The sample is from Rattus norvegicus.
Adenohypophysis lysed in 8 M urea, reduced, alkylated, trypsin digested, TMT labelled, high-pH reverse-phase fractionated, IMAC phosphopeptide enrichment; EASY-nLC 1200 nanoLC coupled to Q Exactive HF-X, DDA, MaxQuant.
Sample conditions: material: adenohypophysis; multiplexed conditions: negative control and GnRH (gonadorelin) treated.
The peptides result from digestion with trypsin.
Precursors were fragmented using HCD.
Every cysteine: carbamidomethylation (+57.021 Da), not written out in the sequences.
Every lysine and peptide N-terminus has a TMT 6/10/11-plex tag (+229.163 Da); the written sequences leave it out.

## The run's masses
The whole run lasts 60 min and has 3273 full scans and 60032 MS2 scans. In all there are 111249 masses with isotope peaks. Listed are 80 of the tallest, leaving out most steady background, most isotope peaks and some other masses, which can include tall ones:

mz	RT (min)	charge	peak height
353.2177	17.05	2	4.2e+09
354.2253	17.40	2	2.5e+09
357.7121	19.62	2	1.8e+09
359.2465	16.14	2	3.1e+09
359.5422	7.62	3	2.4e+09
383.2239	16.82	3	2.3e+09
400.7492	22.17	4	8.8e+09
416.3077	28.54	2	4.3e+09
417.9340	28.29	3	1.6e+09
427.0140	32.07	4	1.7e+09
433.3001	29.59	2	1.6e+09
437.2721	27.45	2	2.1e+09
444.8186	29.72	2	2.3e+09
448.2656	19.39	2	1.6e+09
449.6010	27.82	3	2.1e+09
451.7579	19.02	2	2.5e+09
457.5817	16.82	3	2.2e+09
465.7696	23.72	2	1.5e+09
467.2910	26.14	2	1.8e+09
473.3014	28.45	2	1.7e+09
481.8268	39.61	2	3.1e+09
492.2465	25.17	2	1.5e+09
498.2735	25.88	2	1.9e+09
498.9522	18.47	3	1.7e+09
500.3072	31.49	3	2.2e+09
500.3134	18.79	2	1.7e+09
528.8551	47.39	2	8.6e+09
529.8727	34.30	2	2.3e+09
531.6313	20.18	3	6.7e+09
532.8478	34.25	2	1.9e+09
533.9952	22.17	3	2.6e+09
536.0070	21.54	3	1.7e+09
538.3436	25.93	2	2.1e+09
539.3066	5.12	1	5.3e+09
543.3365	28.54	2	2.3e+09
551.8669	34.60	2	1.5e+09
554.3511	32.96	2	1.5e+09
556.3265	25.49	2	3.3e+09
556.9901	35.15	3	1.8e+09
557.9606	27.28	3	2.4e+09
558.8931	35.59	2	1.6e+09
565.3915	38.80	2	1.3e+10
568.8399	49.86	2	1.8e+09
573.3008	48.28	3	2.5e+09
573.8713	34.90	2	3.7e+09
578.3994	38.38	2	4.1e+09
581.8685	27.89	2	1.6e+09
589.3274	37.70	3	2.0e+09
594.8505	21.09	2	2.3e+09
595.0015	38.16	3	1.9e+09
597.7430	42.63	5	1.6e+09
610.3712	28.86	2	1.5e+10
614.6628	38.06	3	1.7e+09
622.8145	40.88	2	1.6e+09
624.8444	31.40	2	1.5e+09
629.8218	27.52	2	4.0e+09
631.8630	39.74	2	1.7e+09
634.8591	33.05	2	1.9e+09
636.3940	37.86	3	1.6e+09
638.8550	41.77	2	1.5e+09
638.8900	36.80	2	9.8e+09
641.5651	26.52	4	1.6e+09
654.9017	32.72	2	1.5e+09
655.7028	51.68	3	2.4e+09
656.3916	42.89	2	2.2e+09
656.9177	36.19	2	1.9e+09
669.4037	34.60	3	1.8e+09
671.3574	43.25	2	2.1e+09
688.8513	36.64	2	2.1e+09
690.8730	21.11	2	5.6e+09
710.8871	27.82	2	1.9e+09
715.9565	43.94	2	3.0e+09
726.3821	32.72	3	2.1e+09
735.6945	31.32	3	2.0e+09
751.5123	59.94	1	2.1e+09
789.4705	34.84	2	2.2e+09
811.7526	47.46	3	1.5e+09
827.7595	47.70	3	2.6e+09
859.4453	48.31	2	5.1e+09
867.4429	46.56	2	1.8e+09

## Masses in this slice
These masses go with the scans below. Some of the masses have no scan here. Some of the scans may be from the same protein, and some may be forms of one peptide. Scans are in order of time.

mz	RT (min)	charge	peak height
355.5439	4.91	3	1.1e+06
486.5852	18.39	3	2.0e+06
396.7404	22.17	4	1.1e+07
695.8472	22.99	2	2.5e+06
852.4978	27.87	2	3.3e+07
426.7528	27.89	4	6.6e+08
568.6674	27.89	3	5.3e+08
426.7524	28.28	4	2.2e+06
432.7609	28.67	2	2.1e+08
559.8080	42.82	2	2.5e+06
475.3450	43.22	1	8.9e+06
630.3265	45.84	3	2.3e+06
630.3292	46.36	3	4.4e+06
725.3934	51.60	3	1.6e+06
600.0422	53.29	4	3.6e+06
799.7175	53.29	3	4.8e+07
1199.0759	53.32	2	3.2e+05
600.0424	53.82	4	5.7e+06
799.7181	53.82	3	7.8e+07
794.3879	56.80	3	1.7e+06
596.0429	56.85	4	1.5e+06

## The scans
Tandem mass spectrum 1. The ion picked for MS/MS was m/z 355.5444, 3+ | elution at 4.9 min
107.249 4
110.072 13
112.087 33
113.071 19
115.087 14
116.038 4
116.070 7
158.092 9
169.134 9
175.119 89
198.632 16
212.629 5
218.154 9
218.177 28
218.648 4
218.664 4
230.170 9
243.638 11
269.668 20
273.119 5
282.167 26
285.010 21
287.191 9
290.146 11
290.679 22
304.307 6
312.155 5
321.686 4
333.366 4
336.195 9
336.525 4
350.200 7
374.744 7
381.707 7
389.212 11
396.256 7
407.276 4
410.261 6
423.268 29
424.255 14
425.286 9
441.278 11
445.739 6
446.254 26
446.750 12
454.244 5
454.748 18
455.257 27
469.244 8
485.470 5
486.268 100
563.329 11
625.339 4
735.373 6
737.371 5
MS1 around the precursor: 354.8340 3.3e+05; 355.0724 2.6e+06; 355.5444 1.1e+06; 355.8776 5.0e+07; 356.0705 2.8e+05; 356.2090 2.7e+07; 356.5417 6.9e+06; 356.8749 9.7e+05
Proposed sequence: no reliable match

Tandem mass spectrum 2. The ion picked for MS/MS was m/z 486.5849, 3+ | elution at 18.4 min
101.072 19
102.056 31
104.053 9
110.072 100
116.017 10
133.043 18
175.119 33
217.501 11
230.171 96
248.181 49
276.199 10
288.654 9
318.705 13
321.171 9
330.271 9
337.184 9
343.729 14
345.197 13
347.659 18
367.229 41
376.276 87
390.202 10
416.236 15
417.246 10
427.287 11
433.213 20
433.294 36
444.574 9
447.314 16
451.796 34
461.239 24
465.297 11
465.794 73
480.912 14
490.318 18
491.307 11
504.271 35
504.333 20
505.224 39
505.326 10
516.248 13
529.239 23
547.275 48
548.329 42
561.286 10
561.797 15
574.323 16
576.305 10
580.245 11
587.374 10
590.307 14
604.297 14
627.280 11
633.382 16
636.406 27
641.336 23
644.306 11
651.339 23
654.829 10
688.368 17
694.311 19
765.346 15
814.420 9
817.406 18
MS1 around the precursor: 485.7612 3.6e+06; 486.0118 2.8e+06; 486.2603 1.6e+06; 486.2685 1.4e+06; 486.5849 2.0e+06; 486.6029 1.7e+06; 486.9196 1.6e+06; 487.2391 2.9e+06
Proposed sequence: CALNEHSLER (99%)
Source protein: Sorting nexin 29 (Tnfrsf17, D3ZKQ8)
Interpreted peaks: imm. E 102.056, imm. H 110.072, imm. C(cam) 133.043, y1 175.119, tag ion 230.171, y5++ 321.171, b1 390.202, y3 417.246, b2 461.239, parent-NH3+++ 480.912, b3 574.323, y5 641.336, b4 688.368, b5 817.406

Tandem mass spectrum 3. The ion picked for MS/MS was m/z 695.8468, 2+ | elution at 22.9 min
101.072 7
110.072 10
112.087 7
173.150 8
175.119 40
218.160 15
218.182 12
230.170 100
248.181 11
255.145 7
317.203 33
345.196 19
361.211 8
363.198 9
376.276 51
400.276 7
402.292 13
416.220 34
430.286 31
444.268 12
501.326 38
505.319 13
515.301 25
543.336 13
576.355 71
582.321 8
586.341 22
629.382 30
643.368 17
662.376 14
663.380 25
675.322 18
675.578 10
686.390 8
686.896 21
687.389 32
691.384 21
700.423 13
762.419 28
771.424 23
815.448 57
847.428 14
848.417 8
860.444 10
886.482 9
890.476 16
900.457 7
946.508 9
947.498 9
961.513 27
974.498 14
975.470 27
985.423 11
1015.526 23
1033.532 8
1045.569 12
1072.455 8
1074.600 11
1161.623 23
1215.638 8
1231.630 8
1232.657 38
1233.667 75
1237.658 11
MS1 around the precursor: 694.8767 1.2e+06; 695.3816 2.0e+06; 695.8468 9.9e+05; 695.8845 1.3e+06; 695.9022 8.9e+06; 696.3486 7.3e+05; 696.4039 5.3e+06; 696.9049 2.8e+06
Proposed sequence: MQELEDGSPR (90%)
Source protein: Somatotropin (Gh1, P01244)
Interpreted peaks: imm. Q 101.072, imm. R-NH3 112.087, y1 175.119, tag ion 230.170, y2-NH3 255.145, b1 361.211, y4 416.220, b5 860.444, b6 975.470
Probable second peptide in the scan: SLAQADAEK, charge 2, m/z 695.90; its peaks: y1 376.276, b2 430.286, b3 501.326, y2 505.319, y3 576.355, b4 629.382, y4 691.384, b5 700.423, y5 762.419, b6 815.448, b7 886.482, y6 890.476, y7 961.513, b8 1015.526, y8 1074.600

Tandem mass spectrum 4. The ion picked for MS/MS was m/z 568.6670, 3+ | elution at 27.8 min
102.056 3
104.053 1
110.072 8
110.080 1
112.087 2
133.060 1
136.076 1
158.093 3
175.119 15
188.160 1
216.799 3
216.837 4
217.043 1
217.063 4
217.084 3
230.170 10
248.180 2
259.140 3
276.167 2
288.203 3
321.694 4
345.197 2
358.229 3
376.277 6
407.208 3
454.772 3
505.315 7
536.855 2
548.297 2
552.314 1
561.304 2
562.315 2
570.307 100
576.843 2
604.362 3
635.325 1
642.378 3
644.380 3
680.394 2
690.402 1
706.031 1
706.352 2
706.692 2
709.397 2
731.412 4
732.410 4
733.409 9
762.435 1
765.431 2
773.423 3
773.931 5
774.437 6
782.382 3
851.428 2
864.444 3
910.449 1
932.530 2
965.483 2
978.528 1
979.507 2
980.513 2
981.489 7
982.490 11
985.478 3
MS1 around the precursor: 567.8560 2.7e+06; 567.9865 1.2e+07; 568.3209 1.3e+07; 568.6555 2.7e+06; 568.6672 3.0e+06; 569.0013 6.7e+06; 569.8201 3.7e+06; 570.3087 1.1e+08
Proposed sequence: DLHKAETYLR (90%)
Source protein: Somatotropin (Gh1, P01244)
Interpreted peaks: imm. E 102.056, imm. H 110.072, imm. R-NH3 112.087, imm. Y 136.076, y1-NH3 158.093, y1 175.119, tag ion 230.170, y2 288.203, b1 345.197, y4 552.314, b6++ 576.843, y9++ 680.394

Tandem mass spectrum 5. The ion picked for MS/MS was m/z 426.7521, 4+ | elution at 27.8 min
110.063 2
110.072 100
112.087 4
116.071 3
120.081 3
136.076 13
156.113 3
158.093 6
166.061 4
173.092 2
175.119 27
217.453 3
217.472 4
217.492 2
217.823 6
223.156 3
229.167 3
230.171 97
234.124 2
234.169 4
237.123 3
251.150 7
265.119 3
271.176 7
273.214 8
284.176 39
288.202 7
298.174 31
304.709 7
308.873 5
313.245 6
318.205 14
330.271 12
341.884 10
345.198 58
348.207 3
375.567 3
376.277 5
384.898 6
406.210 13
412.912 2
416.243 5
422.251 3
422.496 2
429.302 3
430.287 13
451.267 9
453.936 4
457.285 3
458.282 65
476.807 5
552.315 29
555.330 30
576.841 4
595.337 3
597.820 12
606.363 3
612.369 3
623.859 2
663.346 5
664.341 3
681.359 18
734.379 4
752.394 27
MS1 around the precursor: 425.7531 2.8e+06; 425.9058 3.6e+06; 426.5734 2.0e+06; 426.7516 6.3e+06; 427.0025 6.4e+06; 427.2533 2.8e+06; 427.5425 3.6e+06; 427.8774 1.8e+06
Same neutral mass as scan 4, at another charge and at about the same time. The peaks in common include scan 4's b1, b6++, y1, y2 and y4.
Proposed sequence: DLHKAETYLR (99%)
Source protein: Somatotropin (Gh1, P01244)
Interpreted peaks: imm. H 110.072, imm. R-NH3 112.087, imm. Y 136.076, y1-NH3 158.093, y1 175.119, internal LH-CO 223.156, tag ion 230.171, internal TY-CO 237.123, internal LH 251.150, internal TY 265.119, y2-NH3 271.176, y2 288.202, b3++ 298.174, b4+++ 318.205, b5+++ 341.884, b1 345.198, b6+++ 384.898, y8+++ 416.243, parent-H2O++++ 422.251, parent-NH3++++ 422.496, internal KA 429.302, a2 430.287, y3 451.267, y9+++ 453.936, b2 458.282, b4++ 476.807, y4 552.315, y7++ 555.330, b6++ 576.841, b3 595.337, y8++ 623.859, y5-H2O 663.346, y5 681.359, y6-H2O 734.379, y6 752.394

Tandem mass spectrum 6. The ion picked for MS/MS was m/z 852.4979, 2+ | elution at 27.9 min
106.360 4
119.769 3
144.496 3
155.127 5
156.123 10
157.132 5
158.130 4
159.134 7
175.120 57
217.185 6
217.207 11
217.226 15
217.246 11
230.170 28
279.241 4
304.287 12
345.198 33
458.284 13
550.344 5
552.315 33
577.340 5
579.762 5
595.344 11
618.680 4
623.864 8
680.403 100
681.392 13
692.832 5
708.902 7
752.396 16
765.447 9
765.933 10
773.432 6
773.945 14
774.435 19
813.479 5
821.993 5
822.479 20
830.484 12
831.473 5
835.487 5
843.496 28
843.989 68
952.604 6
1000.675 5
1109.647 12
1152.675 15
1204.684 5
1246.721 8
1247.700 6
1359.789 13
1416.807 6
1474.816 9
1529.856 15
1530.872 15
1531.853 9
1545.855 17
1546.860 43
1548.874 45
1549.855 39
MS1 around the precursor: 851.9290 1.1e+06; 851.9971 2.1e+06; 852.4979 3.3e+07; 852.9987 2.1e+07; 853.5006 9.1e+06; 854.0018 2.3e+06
Same neutral mass as scan 5, in a different charge state and at about the same time. Recurring here: scan 5's b1, b2, b3, y1, y4, y6 and y8++.
Proposed sequence: DLHKAETYLR (99%)
Source protein: Somatotropin (Gh1, P01244)
Interpreted peaks: y1 175.120, tag ion 230.170, b1 345.198, b2 458.284, y4 552.315, b3-H2O 577.340, b3 595.344, y8++ 623.864, y9++ 680.403, b8++ 708.902, y6 752.396, b9++ 765.447, parent-H2O++ 843.496, parent-NH3++ 843.989, b4 952.604, y7 1109.647, b6 1152.675, y8 1246.721, y9 1359.789, b8 1416.807, b9 1529.856, b9 13C 1530.872

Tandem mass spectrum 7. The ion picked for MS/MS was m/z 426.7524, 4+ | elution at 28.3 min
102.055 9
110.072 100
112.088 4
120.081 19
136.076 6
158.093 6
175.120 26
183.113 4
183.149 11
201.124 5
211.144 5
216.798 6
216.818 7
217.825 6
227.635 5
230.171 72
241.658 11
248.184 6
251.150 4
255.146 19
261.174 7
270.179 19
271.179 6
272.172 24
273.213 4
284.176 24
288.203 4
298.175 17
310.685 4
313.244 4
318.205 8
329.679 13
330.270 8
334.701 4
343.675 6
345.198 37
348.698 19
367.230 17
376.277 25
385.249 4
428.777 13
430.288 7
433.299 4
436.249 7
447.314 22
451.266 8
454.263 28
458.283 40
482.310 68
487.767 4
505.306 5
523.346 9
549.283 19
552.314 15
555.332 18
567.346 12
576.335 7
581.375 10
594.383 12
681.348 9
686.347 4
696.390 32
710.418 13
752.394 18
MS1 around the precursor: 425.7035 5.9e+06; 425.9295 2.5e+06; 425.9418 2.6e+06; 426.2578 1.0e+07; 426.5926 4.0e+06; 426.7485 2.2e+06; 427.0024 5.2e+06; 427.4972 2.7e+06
Same neutral mass as scan 6, in a different charge state and at about the same time. Shared peaks include scan 6's b1, b2, y1, y4 and y6.
Proposed sequence: DLHKAETYLR (99%)
Source protein: Somatotropin (Gh1, P01244)
Interpreted peaks: imm. E 102.055, imm. H 110.072, imm. R-NH3 112.088, imm. Y 136.076, y1-NH3 158.093, y1 175.120, tag ion 230.171, y2-NH3 271.179, y2 288.203, b3++ 298.175, b4+++ 318.205, b1 345.198, a2 430.288, y3 451.266, b2 458.283, y4 552.314, y7++ 555.332, a3 567.346, y6 752.394

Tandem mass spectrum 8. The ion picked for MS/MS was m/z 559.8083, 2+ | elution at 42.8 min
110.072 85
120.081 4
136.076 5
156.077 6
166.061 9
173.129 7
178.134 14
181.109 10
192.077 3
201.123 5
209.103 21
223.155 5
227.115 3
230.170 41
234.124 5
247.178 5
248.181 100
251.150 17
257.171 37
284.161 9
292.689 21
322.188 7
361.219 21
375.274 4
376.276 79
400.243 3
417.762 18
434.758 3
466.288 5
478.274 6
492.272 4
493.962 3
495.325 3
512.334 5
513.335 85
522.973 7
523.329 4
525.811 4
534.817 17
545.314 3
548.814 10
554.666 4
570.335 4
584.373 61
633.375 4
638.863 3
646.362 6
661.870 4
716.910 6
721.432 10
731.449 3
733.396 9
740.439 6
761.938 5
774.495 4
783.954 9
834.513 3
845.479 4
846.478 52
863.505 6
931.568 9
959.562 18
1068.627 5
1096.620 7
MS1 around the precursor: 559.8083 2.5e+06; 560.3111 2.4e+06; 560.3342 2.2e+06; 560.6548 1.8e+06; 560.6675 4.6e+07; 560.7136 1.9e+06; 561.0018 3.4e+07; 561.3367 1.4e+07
Proposed sequence: not identified

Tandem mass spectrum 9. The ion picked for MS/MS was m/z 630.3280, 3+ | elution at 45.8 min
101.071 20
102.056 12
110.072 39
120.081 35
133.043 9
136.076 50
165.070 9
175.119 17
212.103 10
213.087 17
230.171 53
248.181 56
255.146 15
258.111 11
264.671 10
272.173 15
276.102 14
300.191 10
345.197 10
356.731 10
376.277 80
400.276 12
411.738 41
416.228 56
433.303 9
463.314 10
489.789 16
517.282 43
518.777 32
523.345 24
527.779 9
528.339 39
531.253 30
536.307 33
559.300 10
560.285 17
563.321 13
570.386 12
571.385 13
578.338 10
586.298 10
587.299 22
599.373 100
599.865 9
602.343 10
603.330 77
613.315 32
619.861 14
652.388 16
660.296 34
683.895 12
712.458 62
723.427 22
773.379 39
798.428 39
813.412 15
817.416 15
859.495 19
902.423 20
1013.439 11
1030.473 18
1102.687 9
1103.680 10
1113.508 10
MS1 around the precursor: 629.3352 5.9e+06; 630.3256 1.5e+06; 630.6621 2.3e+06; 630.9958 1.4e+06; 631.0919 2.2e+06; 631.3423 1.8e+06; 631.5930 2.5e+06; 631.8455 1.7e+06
Relative to scan 3, this peptide measures about 498.28 Da heavier. The peaks in common include that scan's y1 and y4. Shifted by that mass: scan 3's b1 to 859.495 (b6 here).
Proposed sequence: GIQALM[Oxidation]QELEDGSPR (99%)
Source protein: Somatotropin (Gh1, P01244)
Interpreted peaks: imm. Q 101.071, imm. E 102.056, y1 175.119, tag ion 230.171, y2-NH3 255.146, y2 272.173, b2 400.276, y4 416.228, b3 528.339, y5 531.253, b4 599.373, y6 660.296, b5 712.458, y7 773.379, b6 859.495, y8 902.423, y9 1030.473

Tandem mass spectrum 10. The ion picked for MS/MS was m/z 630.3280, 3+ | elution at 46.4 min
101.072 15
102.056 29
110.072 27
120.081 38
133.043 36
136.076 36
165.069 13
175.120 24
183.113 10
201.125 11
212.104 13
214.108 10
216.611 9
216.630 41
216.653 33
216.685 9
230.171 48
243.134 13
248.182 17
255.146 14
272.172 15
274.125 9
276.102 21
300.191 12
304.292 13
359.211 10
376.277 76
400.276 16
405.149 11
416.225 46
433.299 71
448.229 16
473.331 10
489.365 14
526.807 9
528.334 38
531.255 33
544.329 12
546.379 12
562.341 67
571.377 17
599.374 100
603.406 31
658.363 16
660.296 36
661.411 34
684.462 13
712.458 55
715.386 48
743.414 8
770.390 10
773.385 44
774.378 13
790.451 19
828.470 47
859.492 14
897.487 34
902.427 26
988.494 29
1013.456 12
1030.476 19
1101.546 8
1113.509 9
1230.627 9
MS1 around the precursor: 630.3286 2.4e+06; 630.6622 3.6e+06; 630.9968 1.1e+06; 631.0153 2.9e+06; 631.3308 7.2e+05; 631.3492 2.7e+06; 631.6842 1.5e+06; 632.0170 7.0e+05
Same precursor as scan 9. The peaks in common include that scan's y1, y2, y4, y5, y6, y7, y8 and y9.
Proposed sequence: GIQALM[Oxidation]QELEDGSPR (99%)
Source protein: Somatotropin (Gh1, P01244)
Interpreted peaks: imm. Q 101.072, imm. E 102.056, y1 175.120, tag ion 230.171, y2-NH3 255.146, y2 272.172, y3 359.211, b2 400.276, y4 416.225, b3 528.334, y5 531.255, a4 571.377, b4 599.374, y6 660.296, a5 684.462, b5 712.458, y7 773.385, b6 859.492, y8 902.427, y9-NH3 1013.456, y9 1030.476

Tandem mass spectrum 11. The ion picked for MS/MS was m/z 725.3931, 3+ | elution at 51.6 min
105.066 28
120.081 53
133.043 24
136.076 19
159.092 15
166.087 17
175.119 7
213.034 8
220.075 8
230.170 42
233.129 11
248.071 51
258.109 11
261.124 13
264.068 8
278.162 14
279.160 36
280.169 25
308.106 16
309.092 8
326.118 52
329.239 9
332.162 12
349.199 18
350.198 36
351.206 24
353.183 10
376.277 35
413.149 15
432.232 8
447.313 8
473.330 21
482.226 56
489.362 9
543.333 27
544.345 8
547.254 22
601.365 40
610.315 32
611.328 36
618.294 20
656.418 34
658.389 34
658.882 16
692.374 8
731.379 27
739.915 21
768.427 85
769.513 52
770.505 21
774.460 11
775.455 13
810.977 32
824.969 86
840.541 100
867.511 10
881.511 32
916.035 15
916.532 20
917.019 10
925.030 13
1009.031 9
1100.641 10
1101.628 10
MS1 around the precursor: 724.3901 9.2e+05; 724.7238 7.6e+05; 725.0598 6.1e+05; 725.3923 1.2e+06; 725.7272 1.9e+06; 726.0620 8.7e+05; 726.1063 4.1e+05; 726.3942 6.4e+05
Proposed sequence: SDDALLKNYGLLSCF (99%)
Source protein: Somatotropin (Gh1, P01244)
Interpreted peaks: imm. F 120.081, imm. C(cam) 133.043, imm. Y 136.076, y1 166.087, tag ion 230.170, y2-H2O 308.106, y2 326.118, y3 413.149, b2 432.232, b3 547.254, b7++ 601.365, b4 618.294, b8++ 658.389, b5 731.379, b9++ 739.915, b10++ 768.427, b11++ 824.969, b12++ 881.511, b13++ 925.030

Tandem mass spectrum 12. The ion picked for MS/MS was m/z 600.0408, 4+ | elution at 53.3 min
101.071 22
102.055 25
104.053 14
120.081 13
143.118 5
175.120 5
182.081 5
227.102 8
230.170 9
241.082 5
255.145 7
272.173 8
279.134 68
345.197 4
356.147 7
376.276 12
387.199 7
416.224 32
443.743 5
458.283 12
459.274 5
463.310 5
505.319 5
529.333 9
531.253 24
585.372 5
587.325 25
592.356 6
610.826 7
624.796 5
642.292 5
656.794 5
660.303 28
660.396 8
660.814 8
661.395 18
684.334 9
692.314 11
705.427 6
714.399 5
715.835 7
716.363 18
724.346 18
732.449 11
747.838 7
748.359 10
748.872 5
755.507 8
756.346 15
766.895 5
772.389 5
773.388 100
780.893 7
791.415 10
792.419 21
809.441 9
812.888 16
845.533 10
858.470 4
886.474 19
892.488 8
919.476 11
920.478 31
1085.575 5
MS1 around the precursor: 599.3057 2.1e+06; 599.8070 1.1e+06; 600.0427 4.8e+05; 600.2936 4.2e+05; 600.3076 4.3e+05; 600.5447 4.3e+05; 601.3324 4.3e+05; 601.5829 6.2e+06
Against scan 9, the neutral mass is about 508.17 Da heavier. The peaks in common include scan 9's y1, y2, y4, y5 and y6.
Proposed sequence: DLEEGIQALM[Oxidation]QELEDGSPR + a sodium ion in place of a proton (+21.982 Da) (site open) (90%)
Source protein: Somatotropin (Gh1, P01244)
Interpreted peaks: imm. Q 101.071, imm. E 102.055, imm. M 104.053, y1 175.120, tag ion 230.170, y2-NH3 255.145, y2 272.173, b1 345.197, y7++ 387.199, y4 416.224, b2 458.283, y5 531.253, b3 587.325, y11-CH4SO++ 624.796, y6-H2O 642.292, y11++ 656.794, y6 660.303, y12++ 692.314, b4 716.363, y13-CH4SO++ 724.346, y13-NH3++ 747.838, y13++ 756.346, b5 773.388, y14++ 812.888, b6 886.474, b8 1085.575

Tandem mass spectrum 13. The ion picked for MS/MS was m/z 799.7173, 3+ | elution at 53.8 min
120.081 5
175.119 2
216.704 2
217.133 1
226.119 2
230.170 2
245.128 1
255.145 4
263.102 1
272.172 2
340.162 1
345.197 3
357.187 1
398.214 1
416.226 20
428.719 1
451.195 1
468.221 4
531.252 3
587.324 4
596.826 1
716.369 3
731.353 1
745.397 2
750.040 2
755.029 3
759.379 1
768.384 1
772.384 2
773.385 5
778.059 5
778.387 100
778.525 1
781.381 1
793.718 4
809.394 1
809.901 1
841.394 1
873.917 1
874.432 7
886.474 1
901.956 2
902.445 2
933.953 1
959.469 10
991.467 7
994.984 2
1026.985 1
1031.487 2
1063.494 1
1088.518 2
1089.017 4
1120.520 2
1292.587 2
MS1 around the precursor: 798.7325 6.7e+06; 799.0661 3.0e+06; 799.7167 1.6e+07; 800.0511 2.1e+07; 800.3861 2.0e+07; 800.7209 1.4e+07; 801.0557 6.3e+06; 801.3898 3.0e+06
Same neutral mass as scan 12, in a different charge state. The peaks in common include scan 12's b3, b4, b5, b6, y1, y2, y4 and y5.
Proposed sequence: DLEEGIQALM[Oxidation]QELEDGSPR plus a sodium ion in place of a proton (+21.982 Da), site not determined (90%)
Source protein: Somatotropin (Gh1, P01244)
Interpreted peaks: y1 175.119, tag ion 230.170, y2-NH3 255.145, y2 272.172, b1 345.197, y4-H2O 398.214, y4 416.226, y5 531.252, b3 587.324, b4 716.369, a5 745.397, b5 773.385, parent-CH4SO+++ 778.387, parent-H2O+++ 793.718, y15-CH4SO++ 809.394, y15-CH4SO++ 13C 809.901, y15++ 841.394, b6 886.474, y18-CH4SO++ 994.984, y18++ 1026.985

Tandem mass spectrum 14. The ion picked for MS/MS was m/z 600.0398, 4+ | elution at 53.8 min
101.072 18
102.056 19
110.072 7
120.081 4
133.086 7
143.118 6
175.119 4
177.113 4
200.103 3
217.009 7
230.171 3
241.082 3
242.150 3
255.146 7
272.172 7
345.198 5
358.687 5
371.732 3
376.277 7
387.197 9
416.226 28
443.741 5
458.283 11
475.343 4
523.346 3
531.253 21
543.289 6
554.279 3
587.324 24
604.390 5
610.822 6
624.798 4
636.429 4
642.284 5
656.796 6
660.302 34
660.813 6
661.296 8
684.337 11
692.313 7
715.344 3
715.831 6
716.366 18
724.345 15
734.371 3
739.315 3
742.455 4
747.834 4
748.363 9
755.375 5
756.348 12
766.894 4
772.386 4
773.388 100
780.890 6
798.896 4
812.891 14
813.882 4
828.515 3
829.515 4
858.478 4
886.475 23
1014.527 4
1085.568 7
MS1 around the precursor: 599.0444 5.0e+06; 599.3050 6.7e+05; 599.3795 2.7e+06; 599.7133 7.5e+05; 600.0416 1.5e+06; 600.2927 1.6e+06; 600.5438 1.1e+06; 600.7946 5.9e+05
Same neutral mass as scan 13, at another charge and at about the same time. The peaks in common include that scan's b3, b4, b5, b6, y1, y2, y4 and y5.
Proposed sequence: DLEEGIQALM[Oxidation]QELEDGSPR, carrying a sodium ion in place of a proton (+21.982 Da) at an undetermined site (90%)
Source protein: Somatotropin (Gh1, P01244)
Interpreted peaks: imm. Q 101.072, imm. E 102.056, y1 175.119, y4-NH3++ 200.103, tag ion 230.171, internal IQ 242.150, y2-NH3 255.146, y2 272.172, b1 345.198, y7++ 387.197, y4 416.226, b2 458.283, y5 531.253, b3 587.324, y11-CH4SO++ 624.798, y6-H2O 642.284, y11++ 656.796, y6 660.302, y12++ 692.313, b4 716.366, y13-CH4SO++ 724.345, y13-NH3++ 747.834, b5-H2O 755.375, y13++ 756.348, b5 773.388, y14-CH4SO++ 780.890, y14++ 812.891, a6 858.478, b6 886.475, b7 1014.527, b8 1085.568

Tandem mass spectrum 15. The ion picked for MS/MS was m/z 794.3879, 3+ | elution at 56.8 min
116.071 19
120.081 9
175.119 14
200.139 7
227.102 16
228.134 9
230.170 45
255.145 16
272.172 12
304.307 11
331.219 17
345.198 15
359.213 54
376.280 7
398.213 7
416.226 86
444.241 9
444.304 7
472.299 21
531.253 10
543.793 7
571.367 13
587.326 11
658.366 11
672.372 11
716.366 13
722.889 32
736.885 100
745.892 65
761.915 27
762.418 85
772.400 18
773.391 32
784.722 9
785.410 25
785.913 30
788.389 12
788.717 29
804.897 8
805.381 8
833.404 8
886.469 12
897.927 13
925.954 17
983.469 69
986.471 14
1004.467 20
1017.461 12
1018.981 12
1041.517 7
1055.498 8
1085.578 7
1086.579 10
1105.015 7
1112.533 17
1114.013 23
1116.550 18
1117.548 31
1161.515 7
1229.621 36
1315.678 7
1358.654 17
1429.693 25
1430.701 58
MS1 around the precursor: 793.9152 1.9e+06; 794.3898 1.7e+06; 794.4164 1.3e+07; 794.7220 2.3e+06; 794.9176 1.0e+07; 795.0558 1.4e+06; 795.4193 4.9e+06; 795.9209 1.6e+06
Relative to scan 13, this peptide measures about 15.99 Da lighter. The peaks in common include that scan's b3, b4, b5, b6, y1, y2, y4 and y5. Shifted by that mass, divided by the ion's charge: that scan's y15++ to 833.404, y18++ to 1018.981.
Proposed sequence: DLEEGIQALMQELEDGSPR with a sodium ion in place of a proton (+21.982 Da); the site is not settled (90%)
Source protein: Somatotropin (Gh1, P01244)
Interpreted peaks: y1 175.119, tag ion 230.170, y2-NH3 255.145, y2 272.172, b1 345.198, y4-H2O 398.213, y4 416.226, y5 531.253, b3 587.326, b4 716.366, b5 773.391, parent-H2O+++ 788.389, parent-NH3+++ 788.717, y14++ 804.897, y15++ 833.404, b6 886.469, y16++ 897.927, y18++ 1018.981, b8 1085.578

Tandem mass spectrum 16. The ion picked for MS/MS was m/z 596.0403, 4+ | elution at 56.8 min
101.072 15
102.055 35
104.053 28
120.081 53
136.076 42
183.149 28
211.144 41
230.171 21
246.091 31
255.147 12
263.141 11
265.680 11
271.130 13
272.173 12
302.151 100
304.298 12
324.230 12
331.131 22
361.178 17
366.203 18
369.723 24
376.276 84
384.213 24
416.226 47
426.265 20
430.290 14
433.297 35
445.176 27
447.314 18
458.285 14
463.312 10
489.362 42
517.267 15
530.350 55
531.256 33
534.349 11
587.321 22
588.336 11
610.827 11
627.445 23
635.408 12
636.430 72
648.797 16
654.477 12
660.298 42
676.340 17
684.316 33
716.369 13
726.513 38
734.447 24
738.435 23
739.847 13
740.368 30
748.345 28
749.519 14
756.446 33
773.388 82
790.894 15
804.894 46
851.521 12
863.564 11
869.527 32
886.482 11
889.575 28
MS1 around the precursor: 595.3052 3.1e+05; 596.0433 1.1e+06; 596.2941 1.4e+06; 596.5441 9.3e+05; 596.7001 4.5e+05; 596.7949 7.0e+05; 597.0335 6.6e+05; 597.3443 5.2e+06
The same neutral mass as scan 15, at another charge and at about the same time. Recurring here: that scan's b3, b4, b5, b6, y2, y4, y5 and y14++.
Proposed sequence: DLEEGIQALMQELEDGSPR and a sodium ion in place of a proton (+21.982 Da), position not fixed by the fragments (90%)
Source protein: Somatotropin (Gh1, P01244)
Interpreted peaks: imm. Q 101.072, imm. E 102.055, imm. M 104.053, tag ion 230.171, y2-NH3 255.147, y2 272.173, y4 416.226, a2 430.290, b2 458.285, y5 531.256, b3 587.321, y11++ 648.797, y6 660.298, y12++ 684.316, b4 716.369, y13++ 748.345, b5 773.388, y14++ 804.894, b6 886.482

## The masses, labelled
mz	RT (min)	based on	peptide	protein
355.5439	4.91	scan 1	unknown	-
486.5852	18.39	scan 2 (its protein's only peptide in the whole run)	CALNEHSLER	Tnfrsf17 (rests on one peptide)
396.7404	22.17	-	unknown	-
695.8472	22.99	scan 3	MQELEDGSPR	Gh1
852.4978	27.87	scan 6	DLHKAETYLR	Gh1
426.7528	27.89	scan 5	DLHKAETYLR	Gh1
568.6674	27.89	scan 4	DLHKAETYLR	Gh1
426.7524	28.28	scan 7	DLHKAETYLR	Gh1
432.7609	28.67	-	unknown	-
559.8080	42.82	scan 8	unknown	-
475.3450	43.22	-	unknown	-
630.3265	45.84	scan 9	GIQALM[Oxidation]QELEDGSPR	Gh1
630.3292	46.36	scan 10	GIQALM[Oxidation]QELEDGSPR	Gh1
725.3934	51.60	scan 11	SDDALLKNYGLLSCF	Gh1
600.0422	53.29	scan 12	DLEEGIQALM[Oxidation]QELEDGSPR with a sodium ion in place of a proton (+21.982 Da); the site is not settled	Gh1
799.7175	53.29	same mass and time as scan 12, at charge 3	DLEEGIQALM[Oxidation]QELEDGSPR plus a sodium ion in place of a proton (+21.982 Da), site not determined	Gh1
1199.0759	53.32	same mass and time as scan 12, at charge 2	DLEEGIQALM[Oxidation]QELEDGSPR + a sodium ion in place of a proton (+21.982 Da) (site open)	Gh1
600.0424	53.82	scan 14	DLEEGIQALM[Oxidation]QELEDGSPR, carrying a sodium ion in place of a proton (+21.982 Da) at an undetermined site	Gh1
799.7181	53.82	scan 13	DLEEGIQALM[Oxidation]QELEDGSPR + a sodium ion in place of a proton (+21.982 Da) (site open)	Gh1
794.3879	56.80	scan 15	DLEEGIQALMQELEDGSPR with a sodium ion in place of a proton (+21.982 Da); the site is not settled	Gh1
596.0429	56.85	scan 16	DLEEGIQALMQELEDGSPR, carrying a sodium ion in place of a proton (+21.982 Da) at an undetermined site	Gh1

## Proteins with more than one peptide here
- Scans 3, 4, 5, 6, 7, 9, 10, 11, 12, 13, 14, 15 and 16: 5 peptides of Somatotropin (Gh1, P01244). These scans cover residues 140-158, 176-190 and 193-202 of its 216 residues.